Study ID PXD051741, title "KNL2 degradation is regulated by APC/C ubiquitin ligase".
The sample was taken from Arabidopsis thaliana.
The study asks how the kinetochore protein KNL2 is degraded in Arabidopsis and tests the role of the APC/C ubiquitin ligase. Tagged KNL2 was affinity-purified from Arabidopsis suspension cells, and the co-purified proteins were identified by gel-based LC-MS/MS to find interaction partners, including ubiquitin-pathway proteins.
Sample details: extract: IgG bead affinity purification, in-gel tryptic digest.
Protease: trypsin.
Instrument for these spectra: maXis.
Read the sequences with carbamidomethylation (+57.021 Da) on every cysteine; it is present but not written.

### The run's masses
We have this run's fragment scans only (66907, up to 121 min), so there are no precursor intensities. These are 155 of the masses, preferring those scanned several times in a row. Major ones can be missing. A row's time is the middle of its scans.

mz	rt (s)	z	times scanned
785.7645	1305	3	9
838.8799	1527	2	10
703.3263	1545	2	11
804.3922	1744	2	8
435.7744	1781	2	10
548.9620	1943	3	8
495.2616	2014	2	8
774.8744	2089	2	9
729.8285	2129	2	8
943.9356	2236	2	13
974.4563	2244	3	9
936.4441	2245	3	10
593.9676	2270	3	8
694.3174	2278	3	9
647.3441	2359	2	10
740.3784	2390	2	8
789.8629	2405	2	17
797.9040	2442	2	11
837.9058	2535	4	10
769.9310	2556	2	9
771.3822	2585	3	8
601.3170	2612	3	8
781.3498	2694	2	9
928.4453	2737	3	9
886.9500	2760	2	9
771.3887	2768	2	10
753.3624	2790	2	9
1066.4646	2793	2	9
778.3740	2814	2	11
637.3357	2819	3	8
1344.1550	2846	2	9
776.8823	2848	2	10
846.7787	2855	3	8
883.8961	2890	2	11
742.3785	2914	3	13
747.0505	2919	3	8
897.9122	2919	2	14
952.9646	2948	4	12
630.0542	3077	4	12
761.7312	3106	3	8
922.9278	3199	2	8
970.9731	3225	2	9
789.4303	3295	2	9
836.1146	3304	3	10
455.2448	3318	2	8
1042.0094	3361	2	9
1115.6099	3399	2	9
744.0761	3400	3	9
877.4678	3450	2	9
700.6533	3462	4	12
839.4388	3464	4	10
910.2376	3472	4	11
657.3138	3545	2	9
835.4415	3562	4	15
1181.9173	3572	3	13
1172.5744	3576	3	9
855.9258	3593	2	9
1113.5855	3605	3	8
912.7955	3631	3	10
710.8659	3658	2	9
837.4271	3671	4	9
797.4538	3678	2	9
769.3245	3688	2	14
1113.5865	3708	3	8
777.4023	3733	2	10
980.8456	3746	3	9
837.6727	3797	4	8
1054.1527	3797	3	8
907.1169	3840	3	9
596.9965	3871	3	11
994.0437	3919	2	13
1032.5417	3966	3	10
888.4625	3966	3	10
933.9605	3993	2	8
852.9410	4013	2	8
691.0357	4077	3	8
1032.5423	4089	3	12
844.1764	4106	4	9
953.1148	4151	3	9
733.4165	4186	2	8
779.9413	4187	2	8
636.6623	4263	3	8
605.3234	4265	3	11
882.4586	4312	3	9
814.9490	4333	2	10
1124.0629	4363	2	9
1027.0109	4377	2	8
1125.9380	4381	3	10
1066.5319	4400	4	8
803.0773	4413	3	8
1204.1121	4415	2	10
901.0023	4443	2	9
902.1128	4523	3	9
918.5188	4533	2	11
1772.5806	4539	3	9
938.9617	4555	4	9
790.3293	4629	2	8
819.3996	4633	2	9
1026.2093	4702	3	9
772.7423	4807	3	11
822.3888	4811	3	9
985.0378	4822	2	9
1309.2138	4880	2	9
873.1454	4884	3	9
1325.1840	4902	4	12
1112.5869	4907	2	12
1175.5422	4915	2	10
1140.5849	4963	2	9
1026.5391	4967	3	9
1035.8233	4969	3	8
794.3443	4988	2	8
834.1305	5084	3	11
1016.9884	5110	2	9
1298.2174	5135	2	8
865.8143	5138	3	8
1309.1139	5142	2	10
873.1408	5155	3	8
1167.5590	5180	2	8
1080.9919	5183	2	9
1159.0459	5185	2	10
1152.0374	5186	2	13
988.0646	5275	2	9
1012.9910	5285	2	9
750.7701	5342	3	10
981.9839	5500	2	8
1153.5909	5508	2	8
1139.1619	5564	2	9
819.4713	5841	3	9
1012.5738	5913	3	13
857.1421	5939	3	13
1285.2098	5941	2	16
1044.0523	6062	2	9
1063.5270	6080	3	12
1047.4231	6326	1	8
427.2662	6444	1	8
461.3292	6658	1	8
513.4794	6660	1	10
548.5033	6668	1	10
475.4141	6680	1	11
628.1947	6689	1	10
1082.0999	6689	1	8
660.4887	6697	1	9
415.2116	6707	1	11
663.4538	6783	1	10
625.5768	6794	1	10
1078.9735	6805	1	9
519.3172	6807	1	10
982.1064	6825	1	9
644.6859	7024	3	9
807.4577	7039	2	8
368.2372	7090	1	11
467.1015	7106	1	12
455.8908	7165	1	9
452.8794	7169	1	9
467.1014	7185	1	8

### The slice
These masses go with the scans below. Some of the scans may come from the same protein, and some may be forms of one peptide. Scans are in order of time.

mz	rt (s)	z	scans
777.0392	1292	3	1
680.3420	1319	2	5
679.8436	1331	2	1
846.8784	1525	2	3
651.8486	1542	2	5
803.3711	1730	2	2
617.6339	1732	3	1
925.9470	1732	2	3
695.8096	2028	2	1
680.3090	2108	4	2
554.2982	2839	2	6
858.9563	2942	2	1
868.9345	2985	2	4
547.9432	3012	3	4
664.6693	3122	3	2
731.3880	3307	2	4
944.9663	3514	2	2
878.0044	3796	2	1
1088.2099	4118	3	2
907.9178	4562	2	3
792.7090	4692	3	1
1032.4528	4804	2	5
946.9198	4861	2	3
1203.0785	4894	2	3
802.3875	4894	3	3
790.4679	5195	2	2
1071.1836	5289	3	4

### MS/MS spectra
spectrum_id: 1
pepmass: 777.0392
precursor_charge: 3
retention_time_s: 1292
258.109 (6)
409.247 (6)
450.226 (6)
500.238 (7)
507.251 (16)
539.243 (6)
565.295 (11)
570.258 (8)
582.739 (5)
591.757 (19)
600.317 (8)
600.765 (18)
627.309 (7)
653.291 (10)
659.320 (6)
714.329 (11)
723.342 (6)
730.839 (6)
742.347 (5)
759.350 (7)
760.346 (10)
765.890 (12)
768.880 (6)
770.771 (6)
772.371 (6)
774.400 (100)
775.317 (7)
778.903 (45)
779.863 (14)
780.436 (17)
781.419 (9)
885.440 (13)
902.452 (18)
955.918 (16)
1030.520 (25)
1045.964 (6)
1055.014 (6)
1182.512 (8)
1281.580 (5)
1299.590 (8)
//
Call: TSSLQSHGNSNSVQQPNLSSEK - 90%
Peak annotations: 258.109 b3-H2O | 507.251 y9-NH3^2 | 565.295 y10^2 | 591.757 b12-H2O^2 | 600.765 b12^2 | 714.329 b14^2 | 723.342 b7-H2O | 774.400 y7 | 885.440 y8-NH3 | 902.452 y8 | 1030.520 y9 | 1182.512 b12-H2O | 1281.580 b13-H2O | 1299.590 b13

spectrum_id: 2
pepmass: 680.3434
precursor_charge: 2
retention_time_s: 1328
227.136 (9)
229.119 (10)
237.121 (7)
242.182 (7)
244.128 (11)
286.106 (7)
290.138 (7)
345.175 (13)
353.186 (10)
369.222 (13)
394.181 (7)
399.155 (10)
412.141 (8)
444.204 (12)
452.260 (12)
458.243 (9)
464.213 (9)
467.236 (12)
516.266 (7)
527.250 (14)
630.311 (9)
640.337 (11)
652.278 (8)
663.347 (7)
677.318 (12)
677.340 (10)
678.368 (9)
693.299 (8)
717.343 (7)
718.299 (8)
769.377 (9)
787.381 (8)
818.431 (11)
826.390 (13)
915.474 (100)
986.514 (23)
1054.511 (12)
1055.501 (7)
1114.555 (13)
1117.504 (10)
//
Call: SGVEAPGEDKIEK as its M+1 isotope - 70%
Peak annotations: 244.128 b3 | 444.204 b5 | 458.243 y8^2 | 818.431 y7 | 915.474 y8 | 986.514 y9

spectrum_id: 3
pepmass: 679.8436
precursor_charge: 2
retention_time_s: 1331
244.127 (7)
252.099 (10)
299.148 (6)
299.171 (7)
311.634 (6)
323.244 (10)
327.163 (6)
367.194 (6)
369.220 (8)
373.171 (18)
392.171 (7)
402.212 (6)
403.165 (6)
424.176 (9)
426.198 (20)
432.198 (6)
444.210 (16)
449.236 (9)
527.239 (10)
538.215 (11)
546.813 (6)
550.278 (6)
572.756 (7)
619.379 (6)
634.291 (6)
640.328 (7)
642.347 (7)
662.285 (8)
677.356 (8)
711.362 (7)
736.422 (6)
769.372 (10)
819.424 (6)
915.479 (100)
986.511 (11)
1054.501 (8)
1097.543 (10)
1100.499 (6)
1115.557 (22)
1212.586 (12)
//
Call: SGVEAPGEDKIEK - 90%
Peak annotations: 244.127 b3 | 373.171 b4 | 426.198 b5-H2O | 444.210 b5 | 449.236 y8-H2O^2 | 640.328 int PGEDKI | 915.479 y8 | 986.511 y9 | 1097.543 y10-H2O | 1115.557 y10 | 1212.586 b12

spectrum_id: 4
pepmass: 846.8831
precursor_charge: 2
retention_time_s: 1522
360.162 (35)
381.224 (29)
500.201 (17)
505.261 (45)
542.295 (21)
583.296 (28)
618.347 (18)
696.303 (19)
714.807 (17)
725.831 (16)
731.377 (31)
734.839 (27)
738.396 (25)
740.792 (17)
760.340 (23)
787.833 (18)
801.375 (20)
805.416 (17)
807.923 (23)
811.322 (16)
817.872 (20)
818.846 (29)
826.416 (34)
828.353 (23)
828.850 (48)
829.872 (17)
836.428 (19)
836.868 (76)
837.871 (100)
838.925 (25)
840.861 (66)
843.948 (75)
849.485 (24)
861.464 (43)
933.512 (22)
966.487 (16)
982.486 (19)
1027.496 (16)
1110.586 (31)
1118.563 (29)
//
Call: SNDNGSGEAGSVITEQK - 75%
Peak annotations: 505.261 y4 | 618.347 y5 | 837.871 precursor-H2O^2 | 861.464 y8 | 1118.563 y11

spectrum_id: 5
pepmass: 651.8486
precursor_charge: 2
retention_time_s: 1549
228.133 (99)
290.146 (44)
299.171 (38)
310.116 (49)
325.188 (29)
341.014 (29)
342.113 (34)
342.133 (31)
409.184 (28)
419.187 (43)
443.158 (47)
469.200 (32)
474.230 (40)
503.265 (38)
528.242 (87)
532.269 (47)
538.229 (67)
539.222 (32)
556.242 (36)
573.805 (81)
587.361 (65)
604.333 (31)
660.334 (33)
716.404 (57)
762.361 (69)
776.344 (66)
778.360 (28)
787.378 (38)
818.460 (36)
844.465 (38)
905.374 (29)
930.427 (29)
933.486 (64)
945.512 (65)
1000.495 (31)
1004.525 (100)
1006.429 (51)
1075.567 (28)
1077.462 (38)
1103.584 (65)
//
Call: GVAAADSKDDLLK - 99%
Peak annotations: 228.133 b3 | 299.171 b4 | 573.805 y11^2 | 818.460 y7 | 930.427 b10 | 933.486 y8 | 1004.525 y9 | 1075.567 y10

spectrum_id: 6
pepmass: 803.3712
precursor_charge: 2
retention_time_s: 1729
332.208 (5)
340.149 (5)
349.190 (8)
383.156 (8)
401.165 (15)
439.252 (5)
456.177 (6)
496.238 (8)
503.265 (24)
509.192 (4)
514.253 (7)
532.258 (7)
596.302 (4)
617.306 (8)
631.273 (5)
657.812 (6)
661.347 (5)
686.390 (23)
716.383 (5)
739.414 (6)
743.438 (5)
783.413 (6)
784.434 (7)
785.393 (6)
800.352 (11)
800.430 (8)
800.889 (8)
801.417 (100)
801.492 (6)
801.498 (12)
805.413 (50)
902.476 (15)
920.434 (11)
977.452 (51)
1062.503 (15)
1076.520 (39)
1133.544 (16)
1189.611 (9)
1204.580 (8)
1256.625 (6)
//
Call: GSEQAACVSVNPVCK - 99%
Peak annotations: 456.177 b5-NH3 | 503.265 y4 | 617.306 y5 | 657.812 y12-H2O^2 | 716.383 y6 | 785.393 y7-H2O | 902.476 y8 | 1062.503 y9 | 1133.544 y10 | 1204.580 y11

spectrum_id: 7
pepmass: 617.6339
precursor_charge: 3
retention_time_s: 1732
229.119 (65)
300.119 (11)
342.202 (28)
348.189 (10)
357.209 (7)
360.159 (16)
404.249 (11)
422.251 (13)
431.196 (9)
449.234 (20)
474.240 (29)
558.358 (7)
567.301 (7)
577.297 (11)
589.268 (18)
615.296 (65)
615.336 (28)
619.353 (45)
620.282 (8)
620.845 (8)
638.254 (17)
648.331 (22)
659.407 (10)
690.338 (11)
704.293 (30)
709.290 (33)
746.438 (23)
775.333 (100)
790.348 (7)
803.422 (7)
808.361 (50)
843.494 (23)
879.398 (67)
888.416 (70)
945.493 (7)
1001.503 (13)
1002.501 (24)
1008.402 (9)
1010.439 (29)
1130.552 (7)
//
Call: DQEHQAPSDPSTGQILK - 90%
Peak annotations: 422.251 y8^2 | 558.358 y5 | 638.254 b5 | 659.407 y6 | 709.290 b6 | 746.438 y7 | 843.494 y8 | 1008.402 b9

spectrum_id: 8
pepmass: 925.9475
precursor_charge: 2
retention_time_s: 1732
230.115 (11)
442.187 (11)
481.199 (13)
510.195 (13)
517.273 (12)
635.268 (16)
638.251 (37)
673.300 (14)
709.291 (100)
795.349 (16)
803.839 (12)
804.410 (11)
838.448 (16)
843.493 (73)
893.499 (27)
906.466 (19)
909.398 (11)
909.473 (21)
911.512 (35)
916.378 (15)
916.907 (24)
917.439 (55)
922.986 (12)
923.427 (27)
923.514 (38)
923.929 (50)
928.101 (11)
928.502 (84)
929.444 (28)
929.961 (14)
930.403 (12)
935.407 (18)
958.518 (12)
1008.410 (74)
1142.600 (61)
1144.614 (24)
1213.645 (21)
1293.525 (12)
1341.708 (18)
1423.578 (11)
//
Same neutral mass as scan 7, at another charge and at about the same time. Recurring here: scan 7's b5, b6, b9 and y8.
Call: DQEHQAPSDPSTGQILK - 90%
Peak annotations: 510.195 b4 | 638.251 b5 | 709.291 b6 | 804.410 y15^2 | 843.493 y8 | 917.439 precursor-NH3^2 | 958.518 y9 | 1008.410 b9 | 1142.600 y11 | 1213.645 y12 | 1293.525 b12 | 1341.708 y13

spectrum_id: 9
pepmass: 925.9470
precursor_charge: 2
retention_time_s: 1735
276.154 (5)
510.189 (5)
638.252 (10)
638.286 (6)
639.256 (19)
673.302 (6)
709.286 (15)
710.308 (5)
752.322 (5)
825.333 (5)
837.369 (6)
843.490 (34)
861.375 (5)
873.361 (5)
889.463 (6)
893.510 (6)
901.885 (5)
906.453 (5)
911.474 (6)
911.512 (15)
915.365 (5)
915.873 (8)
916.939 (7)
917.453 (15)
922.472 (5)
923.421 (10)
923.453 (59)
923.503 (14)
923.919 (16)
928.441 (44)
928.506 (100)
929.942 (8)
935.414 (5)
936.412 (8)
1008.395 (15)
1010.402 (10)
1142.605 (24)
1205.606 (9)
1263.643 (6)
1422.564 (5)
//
The same neutral mass as scan 7, at another charge and at about the same time. Shared peaks include that scan's b5, b6, b9 and y8.
Call: DQEHQAPSDPSTGQILK - 90%
Peak annotations: 510.189 b4 | 638.252 b5 | 709.286 b6 | 843.490 y8 | 916.939 precursor-H2O^2 | 1008.395 b9 | 1142.605 y11

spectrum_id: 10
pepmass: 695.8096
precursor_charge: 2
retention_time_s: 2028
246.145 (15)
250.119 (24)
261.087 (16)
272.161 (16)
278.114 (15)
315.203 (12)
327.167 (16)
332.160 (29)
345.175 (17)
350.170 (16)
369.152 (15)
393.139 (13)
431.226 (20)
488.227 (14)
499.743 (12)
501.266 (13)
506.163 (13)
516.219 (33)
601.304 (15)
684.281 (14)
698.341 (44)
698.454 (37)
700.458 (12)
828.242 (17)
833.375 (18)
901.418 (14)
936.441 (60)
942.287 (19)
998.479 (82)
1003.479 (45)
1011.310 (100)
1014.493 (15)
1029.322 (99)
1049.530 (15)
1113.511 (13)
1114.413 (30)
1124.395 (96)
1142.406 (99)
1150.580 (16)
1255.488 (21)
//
Call: NYDPDDGLADAPK - 90%
Peak annotations: 250.119 a2 | 261.087 b2-NH3 | 278.114 b2 | 315.203 y3 | 393.139 b3 | 499.743 y10^2 | 501.266 y5 | 901.418 y9 | 998.479 y10 | 1113.511 y11

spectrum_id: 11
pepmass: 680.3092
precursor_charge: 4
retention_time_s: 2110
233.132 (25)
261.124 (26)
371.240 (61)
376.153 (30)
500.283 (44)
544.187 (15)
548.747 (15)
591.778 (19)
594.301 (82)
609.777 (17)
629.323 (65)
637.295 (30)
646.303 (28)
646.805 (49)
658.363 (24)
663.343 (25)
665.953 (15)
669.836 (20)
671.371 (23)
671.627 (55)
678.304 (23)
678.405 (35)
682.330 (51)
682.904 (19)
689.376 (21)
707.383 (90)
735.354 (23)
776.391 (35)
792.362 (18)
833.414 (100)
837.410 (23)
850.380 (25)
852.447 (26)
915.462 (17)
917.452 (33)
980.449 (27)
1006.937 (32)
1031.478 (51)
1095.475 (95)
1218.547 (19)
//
Call: no confident match

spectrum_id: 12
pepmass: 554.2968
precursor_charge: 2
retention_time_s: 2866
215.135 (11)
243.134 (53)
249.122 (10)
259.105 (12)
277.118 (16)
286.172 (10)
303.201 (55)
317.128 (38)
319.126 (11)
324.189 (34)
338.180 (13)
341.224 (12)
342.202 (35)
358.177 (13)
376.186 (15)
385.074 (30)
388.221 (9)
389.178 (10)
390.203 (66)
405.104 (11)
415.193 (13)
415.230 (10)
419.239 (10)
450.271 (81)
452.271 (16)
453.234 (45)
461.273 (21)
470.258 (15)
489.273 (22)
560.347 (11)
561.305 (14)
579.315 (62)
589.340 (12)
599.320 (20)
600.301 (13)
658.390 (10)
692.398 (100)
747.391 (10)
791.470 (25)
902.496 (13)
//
Call: GMQVLEFVGK - 99%
Peak annotations: 243.134 int LE | 249.122 int EF-CO | 277.118 int EF | 303.201 y3 | 317.128 b3 | 324.189 int VLE-H2O | 342.202 int VLE | 358.177 int EFV-H2O | 376.186 int EFV | 390.203 int LEF | 450.271 y4 | 489.273 int VLEF | 561.305 y5-H2O | 579.315 y5 | 692.398 y6 | 791.470 y7 | 902.496 y8-NH3

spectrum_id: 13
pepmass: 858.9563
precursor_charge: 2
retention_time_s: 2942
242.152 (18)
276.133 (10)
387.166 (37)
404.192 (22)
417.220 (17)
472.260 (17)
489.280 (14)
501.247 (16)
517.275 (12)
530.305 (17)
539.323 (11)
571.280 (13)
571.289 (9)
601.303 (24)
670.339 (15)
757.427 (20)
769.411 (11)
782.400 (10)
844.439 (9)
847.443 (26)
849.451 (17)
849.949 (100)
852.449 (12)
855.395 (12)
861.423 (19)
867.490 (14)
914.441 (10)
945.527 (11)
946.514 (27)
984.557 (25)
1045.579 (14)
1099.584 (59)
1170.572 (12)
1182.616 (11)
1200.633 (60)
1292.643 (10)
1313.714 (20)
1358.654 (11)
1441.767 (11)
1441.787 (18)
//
Call: QFGAITN[Deamidated]GGIQVINQR - 99%
Peak annotations: 276.133 b2 | 387.166 b4-NH3 | 404.192 b4 | 417.220 y3 | 489.280 a5 | 517.275 b5 | 530.305 y4 | 601.303 b6-NH3 | 757.427 y6 | 849.949 precursor-H2O^2 | 984.557 y9 | 1099.584 y10 | 1170.572 b12-NH3 | 1182.616 y11-H2O | 1200.633 y11 | 1313.714 y12 | 1441.767 y14

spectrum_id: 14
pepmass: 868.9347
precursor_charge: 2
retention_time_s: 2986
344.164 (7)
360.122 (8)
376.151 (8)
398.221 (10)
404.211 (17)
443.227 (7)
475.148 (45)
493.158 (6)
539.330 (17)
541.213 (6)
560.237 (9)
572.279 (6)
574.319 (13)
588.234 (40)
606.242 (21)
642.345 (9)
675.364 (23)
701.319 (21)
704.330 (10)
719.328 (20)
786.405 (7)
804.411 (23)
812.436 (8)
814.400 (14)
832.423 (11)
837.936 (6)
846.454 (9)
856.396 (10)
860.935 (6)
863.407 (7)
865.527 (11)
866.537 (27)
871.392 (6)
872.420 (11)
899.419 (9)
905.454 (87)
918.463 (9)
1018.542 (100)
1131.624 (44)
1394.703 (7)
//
Call: ETM[Oxidation]DLLITETGIGAEK - 99%
Peak annotations: 360.122 b3-H2O | 376.151 int M[Oxidation]DL | 404.211 y4 | 475.148 b4-H2O | 493.158 b4 | 574.319 y6 | 588.234 b5-H2O | 606.242 b5 | 675.364 y7 | 701.319 b6-H2O | 719.328 b6 | 786.405 y8-H2O | 804.411 y8 | 814.400 b7-H2O | 832.423 b7 | 905.454 y9 | 1018.542 y10 | 1131.624 y11

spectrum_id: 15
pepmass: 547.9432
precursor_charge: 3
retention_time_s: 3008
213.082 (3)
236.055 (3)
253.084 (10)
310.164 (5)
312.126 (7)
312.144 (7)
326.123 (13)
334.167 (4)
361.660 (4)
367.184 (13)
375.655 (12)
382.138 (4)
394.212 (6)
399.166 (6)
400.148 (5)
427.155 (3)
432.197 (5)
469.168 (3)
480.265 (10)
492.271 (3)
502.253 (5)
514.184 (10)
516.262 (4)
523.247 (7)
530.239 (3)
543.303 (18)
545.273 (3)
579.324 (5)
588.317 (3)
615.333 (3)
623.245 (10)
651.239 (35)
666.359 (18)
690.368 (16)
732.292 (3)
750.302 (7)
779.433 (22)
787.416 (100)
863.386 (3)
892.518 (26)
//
Call: unassigned

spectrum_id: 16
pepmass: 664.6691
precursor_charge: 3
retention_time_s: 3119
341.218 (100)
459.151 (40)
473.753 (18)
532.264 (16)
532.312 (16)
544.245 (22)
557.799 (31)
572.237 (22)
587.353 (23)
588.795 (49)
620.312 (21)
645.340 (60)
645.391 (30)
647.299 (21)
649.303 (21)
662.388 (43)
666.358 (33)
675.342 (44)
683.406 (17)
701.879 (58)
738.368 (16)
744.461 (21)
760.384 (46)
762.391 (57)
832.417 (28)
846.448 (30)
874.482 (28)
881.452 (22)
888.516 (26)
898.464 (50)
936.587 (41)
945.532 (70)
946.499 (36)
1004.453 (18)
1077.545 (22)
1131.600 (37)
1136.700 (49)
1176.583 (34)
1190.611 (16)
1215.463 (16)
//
Call: ETMDLLITETGIGAEKDR - 90%
Peak annotations: 459.151 b4-H2O | 473.753 y9^2 | 572.237 b5-H2O | 588.795 y11^2 | 645.340 y12^2 | 675.342 y6 | 701.879 y13^2 | 881.452 y16^2 | 946.499 y9 | 1176.583 y11

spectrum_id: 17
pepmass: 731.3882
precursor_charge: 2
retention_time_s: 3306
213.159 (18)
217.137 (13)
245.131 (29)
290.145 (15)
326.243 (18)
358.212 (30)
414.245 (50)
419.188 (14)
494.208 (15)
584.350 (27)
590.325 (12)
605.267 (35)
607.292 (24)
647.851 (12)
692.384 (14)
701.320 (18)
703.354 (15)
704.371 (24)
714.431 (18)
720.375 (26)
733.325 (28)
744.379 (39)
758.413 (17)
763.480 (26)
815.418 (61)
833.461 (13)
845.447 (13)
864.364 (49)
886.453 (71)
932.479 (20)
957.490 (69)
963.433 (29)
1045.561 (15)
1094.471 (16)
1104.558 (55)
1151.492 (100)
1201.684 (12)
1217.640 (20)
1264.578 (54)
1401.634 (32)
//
Call: MLLFAAACGIPAAR - 99%
Peak annotations: 217.137 a2 | 245.131 b2 | 358.212 b3 | 414.245 y4 | 584.350 y6 | 744.379 y7 | 815.418 y8 | 886.453 y9 | 957.490 y10 | 1104.558 y11 | 1217.640 y12

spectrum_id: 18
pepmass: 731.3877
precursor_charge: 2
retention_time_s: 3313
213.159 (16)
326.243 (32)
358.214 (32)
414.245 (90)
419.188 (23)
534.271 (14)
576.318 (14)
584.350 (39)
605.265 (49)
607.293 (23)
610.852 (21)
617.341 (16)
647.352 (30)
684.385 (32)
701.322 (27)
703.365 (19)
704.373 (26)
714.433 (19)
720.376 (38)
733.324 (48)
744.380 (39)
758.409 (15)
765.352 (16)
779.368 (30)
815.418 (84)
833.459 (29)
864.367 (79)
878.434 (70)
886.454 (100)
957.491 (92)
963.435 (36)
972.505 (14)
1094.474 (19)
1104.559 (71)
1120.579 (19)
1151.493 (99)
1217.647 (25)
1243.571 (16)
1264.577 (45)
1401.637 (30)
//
Same precursor as scan 17 and at about the same time. Recurring here: scan 17's y4, y6, y7, y8, y9, y10, y11 and y12.
Call: MLLFAAACGIPAAR - 99%
Peak annotations: 358.214 b3 | 414.245 y4 | 576.318 b5 | 584.350 y6 | 647.352 b6 | 744.380 y7 | 815.418 y8 | 886.454 y9 | 957.491 y10 | 1104.559 y11 | 1217.647 y12

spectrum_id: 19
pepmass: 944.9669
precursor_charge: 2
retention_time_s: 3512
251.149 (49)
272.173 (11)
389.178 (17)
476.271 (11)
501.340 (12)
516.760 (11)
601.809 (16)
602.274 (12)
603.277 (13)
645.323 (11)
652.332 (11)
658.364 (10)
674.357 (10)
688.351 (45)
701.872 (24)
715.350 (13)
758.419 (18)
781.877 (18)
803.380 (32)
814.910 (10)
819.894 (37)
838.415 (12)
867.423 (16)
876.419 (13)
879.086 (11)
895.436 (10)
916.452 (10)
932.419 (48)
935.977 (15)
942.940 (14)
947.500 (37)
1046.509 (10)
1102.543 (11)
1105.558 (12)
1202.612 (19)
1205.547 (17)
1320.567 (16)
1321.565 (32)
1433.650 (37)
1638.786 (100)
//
Call: HLPFNANIDMLEAEFK - 60%
Peak annotations: 251.149 b2 | 819.894 y14^2 | 867.423 y7 | 935.977 precursor-H2O^2 | 1638.786 y14

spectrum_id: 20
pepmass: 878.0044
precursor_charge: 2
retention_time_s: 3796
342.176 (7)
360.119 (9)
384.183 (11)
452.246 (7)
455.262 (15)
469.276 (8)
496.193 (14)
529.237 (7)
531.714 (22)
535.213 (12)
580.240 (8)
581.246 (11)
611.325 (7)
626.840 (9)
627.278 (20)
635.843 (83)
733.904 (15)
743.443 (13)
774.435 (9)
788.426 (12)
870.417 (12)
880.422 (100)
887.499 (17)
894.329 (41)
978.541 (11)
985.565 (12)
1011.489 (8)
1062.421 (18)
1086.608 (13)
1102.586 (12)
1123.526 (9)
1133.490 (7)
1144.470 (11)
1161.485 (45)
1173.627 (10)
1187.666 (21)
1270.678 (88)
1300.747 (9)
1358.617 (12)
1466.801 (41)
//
Call: VQNILTTELPLLASSR - 90%
Peak annotations: 342.176 b3 | 455.262 b4 | 743.443 y7 | 985.565 y9 | 1086.608 y10 | 1187.666 y11 | 1300.747 y12

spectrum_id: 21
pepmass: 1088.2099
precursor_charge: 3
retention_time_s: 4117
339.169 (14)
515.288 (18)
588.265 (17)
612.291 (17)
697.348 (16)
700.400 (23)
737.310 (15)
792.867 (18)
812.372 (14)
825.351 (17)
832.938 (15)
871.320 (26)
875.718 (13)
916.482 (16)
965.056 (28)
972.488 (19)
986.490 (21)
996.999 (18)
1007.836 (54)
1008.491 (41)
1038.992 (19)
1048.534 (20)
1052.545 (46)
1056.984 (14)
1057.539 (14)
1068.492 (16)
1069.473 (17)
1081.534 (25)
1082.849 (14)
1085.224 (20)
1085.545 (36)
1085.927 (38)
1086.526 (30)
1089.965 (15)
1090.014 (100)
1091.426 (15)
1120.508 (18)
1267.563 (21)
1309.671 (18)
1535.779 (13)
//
Call: none found

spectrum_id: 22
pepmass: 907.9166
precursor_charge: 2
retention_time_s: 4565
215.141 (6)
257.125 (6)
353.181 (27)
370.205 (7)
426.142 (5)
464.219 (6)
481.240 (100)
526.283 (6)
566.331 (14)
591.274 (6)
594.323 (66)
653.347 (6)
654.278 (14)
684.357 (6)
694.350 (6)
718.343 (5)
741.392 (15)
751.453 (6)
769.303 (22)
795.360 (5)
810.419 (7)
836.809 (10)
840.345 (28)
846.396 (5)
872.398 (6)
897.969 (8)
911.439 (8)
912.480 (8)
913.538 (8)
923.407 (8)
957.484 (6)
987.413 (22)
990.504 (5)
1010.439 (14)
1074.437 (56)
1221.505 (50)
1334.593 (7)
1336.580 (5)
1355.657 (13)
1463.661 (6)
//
Call: [Gln->pyro-Glu]-QIQQLFSFADEM[Oxidation]SGSK - 99%
Peak annotations: 257.125 int QQ | 353.181 b3 | 481.240 b4 | 566.331 a5 | 594.323 b5 | 654.278 y6 | 741.392 b6 | 769.303 y7 | 810.419 b7-H2O | 840.345 y8 | 923.407 y9-CH4SO | 957.484 b8-H2O | 987.413 y9 | 1010.439 y10-CH4SO | 1074.437 y10 | 1221.505 y11 | 1334.593 y12

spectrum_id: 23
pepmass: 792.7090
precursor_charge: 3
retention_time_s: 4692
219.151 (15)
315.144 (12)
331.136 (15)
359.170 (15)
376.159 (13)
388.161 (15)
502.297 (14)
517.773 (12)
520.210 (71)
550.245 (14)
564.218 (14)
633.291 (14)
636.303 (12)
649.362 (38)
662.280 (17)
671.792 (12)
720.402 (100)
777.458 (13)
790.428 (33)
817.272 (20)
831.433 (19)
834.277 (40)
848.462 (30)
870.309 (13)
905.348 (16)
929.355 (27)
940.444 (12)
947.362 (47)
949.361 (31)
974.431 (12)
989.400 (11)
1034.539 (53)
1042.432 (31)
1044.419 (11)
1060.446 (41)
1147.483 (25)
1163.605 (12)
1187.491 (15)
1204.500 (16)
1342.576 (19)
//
Call: VFDDSVESFTSGAWQAFGNALK - 60%
Peak annotations: 219.151 a2 | 315.144 int GAW | 502.297 y5 | 517.773 y9^2 | 649.362 y6 | 720.402 y7 | 831.433 y8-NH3 | 848.462 y8 | 1034.539 y9 | 1342.576 b13

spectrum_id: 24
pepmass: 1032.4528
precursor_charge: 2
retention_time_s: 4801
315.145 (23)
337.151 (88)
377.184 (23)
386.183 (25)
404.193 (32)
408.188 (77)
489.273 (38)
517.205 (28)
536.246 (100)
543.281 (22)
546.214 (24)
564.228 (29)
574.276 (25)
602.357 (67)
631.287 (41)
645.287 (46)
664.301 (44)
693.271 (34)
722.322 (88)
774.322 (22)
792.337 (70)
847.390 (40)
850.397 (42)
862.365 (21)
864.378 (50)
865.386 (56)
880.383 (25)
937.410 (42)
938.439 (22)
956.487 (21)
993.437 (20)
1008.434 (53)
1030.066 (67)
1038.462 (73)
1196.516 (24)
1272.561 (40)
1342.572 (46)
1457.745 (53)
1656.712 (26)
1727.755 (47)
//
Call: VFDDSVESFTSGAWQAFGN - 99%
Peak annotations: 315.145 int WQ | 337.151 y3 | 386.183 int AWQ | 404.193 int QAFG | 408.188 y4 | 536.246 y5 | 546.214 b5-H2O | 564.228 b5 | 645.287 b6-H2O | 722.322 y6 | 774.322 b7-H2O | 792.337 b7 | 850.397 y8 | 937.410 y9 | 1008.434 b9-H2O | 1038.462 y10 | 1196.516 b11-H2O | 1272.561 y12 | 1342.572 b13 | 1656.712 b15 | 1727.755 b16

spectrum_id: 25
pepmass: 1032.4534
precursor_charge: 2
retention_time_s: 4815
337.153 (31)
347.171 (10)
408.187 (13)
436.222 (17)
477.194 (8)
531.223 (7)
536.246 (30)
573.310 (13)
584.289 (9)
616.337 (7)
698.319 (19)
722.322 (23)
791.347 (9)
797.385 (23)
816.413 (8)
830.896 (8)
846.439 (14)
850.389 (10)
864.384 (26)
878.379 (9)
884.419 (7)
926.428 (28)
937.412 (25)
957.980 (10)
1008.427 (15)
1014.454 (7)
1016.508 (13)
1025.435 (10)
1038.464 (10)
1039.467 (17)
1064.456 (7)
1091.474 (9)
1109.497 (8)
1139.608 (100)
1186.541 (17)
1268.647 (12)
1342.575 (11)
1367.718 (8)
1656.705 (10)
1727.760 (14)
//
Same precursor as scan 24 and at about the same time. The peaks in common include that scan's b16, y3, y4, y5, y6, y8, y9 and y10.
Call: VFDDSVESFTSGAWQAFGN - 90%
Peak annotations: 337.153 y3 | 347.171 int QAF | 408.187 y4 | 477.194 b4 | 536.246 y5 | 722.322 y6 | 850.389 y8 | 937.412 y9 | 1008.427 b9-H2O | 1038.464 y10 | 1109.497 b10-H2O | 1342.575 b13 | 1656.705 b15 | 1727.760 b16

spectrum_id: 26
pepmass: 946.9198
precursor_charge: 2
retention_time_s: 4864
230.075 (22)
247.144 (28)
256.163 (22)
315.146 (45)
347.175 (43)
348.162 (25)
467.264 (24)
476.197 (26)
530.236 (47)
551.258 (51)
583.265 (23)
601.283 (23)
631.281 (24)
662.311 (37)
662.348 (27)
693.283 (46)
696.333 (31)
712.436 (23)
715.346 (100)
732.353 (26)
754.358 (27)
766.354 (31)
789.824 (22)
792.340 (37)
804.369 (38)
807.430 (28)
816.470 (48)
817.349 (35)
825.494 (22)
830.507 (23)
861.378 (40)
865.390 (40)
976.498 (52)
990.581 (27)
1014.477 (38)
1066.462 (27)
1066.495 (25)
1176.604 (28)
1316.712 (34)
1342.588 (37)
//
Relative to scan 24, this peptide measures about 171.07 Da lighter. Shared peaks include scan 24's b7 and b13. Shifted by that mass: scan 24's y6 to 551.258 (y4 here), y9 to 766.354 (y7 here).
Call: VFDDSVESFTSGAWQAF - 80%
Peak annotations: 247.144 b2 | 315.146 int GAW | 348.162 y3-NH3 | 551.258 y4 | 766.354 y7 | 792.340 b7 | 861.378 b8-H2O | 1014.477 y9 | 1342.588 b13

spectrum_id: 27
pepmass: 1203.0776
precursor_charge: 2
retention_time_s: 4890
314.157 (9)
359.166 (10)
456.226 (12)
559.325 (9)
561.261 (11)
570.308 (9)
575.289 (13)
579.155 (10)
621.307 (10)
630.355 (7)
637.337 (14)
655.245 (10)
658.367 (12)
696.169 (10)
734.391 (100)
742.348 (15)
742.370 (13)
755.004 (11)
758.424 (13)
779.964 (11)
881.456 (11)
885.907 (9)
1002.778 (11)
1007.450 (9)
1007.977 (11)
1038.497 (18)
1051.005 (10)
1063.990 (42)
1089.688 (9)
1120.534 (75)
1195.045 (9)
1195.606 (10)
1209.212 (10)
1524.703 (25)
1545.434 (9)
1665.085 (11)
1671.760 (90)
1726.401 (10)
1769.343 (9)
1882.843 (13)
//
Call: AHTFLGDPAQEDEIFPNMLLF - 99%
Peak annotations: 456.226 int PNML | 570.308 b5 | 637.337 y5 | 734.391 y6 | 742.348 b7 | 881.456 y7 | 1007.450 b18^2 | 1038.497 b10 | 1063.990 b19^2 | 1120.534 b20^2 | 1524.703 b14 | 1671.760 b15 | 1882.843 b17

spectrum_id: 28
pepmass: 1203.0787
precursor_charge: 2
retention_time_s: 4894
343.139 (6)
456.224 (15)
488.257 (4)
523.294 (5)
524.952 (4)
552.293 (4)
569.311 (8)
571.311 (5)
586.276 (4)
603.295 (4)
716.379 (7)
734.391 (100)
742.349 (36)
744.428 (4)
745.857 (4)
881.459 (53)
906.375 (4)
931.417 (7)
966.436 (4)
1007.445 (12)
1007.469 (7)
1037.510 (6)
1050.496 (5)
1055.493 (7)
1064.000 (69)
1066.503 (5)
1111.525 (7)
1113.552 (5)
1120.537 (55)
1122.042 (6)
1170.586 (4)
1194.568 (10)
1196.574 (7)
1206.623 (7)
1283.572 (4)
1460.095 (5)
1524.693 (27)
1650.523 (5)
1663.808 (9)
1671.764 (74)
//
Same precursor as scan 27 and at about the same time. Recurring here: that scan's b7, b14, b15, b18^2, b19^2, b20^2, y6 and y7.
Call: AHTFLGDPAQEDEIFPNMLLF - 90%
Peak annotations: 456.224 int PNML | 523.294 y4 | 552.293 b5-H2O | 569.311 int PNMLL | 734.391 y6 | 742.349 b7 | 881.459 y7 | 1007.445 b18^2 | 1055.493 b19-NH3^2 | 1064.000 b19^2 | 1111.525 b20-H2O^2 | 1120.537 b20^2 | 1194.568 precursor-NH3^2 | 1524.693 b14 | 1663.808 y14 | 1671.764 b15

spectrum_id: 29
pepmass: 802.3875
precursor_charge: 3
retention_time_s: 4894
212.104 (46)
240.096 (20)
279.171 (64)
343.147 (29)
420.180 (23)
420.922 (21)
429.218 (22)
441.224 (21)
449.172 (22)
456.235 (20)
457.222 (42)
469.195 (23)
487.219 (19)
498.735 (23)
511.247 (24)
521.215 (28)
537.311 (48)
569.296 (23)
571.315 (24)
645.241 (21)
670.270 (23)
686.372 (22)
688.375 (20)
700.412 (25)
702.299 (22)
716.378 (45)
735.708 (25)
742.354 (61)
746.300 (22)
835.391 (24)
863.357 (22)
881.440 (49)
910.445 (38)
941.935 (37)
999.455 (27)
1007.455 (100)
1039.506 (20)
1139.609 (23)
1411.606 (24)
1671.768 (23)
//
Same neutral mass as scan 27, at another charge and at about the same time. Recurring here: scan 27's b7, b15 and b18^2.
Call: AHTFLGDPAQEDEIFPNMLLF - 90%
Peak annotations: 279.171 y2 | 343.147 int PNM | 457.222 b4 | 670.270 int PAQEDE | 742.354 b7 | 910.445 b9 | 941.935 b17^2 | 1007.455 b18^2 | 1411.606 b13 | 1671.768 b15

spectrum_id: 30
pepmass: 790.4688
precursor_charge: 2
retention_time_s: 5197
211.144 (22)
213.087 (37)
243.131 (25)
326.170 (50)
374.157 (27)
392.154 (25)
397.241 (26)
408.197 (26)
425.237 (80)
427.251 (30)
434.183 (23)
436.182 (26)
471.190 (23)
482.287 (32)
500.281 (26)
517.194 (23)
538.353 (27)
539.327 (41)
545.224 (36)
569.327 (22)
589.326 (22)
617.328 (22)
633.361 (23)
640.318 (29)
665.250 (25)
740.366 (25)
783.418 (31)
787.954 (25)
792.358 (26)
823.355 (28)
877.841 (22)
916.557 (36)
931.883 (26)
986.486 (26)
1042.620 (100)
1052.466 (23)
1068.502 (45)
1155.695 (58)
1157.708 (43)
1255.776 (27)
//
Call: DPIVLGVDVIEGILK - 90%
Peak annotations: 213.087 b2 | 326.170 b3 | 397.241 a4 | 425.237 b4 | 427.251 int VDVI | 1042.620 y10 | 1155.695 y11

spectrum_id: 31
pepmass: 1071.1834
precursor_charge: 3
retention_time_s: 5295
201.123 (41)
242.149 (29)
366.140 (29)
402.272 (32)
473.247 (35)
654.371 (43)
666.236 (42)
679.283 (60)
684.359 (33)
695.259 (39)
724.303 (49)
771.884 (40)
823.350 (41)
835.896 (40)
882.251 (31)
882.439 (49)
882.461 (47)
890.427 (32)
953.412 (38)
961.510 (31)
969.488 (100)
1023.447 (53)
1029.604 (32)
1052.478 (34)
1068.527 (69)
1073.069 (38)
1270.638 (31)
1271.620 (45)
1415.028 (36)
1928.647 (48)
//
Call: AETMAGYVEAVSNSFITGISDVSETYSAAIK - 60%
Peak annotations: 402.272 y4 | 724.303 b7 | 882.461 y8 | 969.488 y9 | 1023.447 b10 | 1270.638 y12

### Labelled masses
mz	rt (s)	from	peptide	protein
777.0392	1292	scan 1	TSSLQSHGNSNSVQQPNLSSEK	hypothetical protein (A0A7G2EEZ2)
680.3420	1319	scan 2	SGVEAPGEDKIEK as its M+1 isotope (uncertain)	CYCT1-4, if the peptide is right
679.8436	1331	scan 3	SGVEAPGEDKIEK	CYCT1-4
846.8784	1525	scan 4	SNDNGSGEAGSVITEQK (uncertain)	CYCT1-4, if the peptide is right
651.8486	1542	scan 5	GVAAADSKDDLLK	DUF7798 domain-containing protein (A0A178VMJ6)
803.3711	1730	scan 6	GSEQAACVSVNPVCK	RNA-binding protein-like (Q9FJK5)
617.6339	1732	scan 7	DQEHQAPSDPSTGQILK	RNA-binding protein-like (Q9FJK5)
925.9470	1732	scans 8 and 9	DQEHQAPSDPSTGQILK	RNA-binding protein-like (Q9FJK5)
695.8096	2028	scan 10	NYDPDDGLADAPK	RNA-binding protein-like (Q9FJK5)
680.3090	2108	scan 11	unassigned	-
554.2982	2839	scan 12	GMQVLEFVGK	DUF7798 domain-containing protein (A0A178VMJ6)
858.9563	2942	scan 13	QFGAITN[Deamidated]GGIQVINQR	RNA-binding protein-like (Q9FJK5)
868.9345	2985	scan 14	ETM[Oxidation]DLLITETGIGAEK	DUF7798 domain-containing protein (A0A178VMJ6)
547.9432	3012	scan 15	unassigned	-
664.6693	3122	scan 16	ETMDLLITETGIGAEKDR	DUF7798 domain-containing protein (A0A178VMJ6)
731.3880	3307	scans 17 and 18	MLLFAAACGIPAAR	ALS
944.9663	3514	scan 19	HLPFNANIDMLEAEFK (uncertain)	RNA-binding protein-like (Q9FJK5), if the peptide is right
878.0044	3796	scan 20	VQNILTTELPLLASSR	hypothetical protein (A0A7G2EEZ2)
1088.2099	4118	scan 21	unassigned	-
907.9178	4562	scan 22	[Gln->pyro-Glu]-QIQQLFSFADEM[Oxidation]SGSK	DUF7798 domain-containing protein (A0A178VMJ6)
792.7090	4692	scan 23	VFDDSVESFTSGAWQAFGNALK (uncertain)	DUF7798 domain-containing protein (A0A178VMJ6), if the peptide is right
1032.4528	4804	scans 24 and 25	VFDDSVESFTSGAWQAFGN	DUF7798 domain-containing protein (A0A178VMJ6)
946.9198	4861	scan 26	VFDDSVESFTSGAWQAF (uncertain)	DUF7798 domain-containing protein (A0A178VMJ6), if the peptide is right
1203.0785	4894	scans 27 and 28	AHTFLGDPAQEDEIFPNMLLF	ALS
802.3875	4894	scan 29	AHTFLGDPAQEDEIFPNMLLF	ALS
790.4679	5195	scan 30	DPIVLGVDVIEGILK	EIF5B1
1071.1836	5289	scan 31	AETMAGYVEAVSNSFITGISDVSETYSAAIK (uncertain)	DUF7798 domain-containing protein (A0A178VMJ6), if the peptide is right

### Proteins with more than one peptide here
- Scans 1 and 20: 2 peptides of hypothetical protein (AT9943_LOCUS9062, A0A7G2EEZ2). These scans cover residues 53-74 and 394-409 of its 535 residues.
- Scans 5, 12, 14, 16, 22, 24 and 25: 6 peptides of DUF7798 domain-containing protein (At2g15860, A0A178VMJ6). These scans cover residues 139-157, 200-227, 288-303 and 455-467 of its 512 residues. Scans 23, 26 and 31 may belong here too.
- Scans 6, 7, 8, 9, 10 and 13: 4 peptides of RNA-binding protein-like (Q9FJK5). These scans cover residues 170-184, 225-237, 267-283 and 344-359 of its 461 residues. Scan 19 may belong here too.
- Scans 17, 18, 27, 28 and 29: 2 peptides of Acetolactate synthase, chloroplastic (ALS, P17597). These scans cover residues 584-614 of its 670 residues.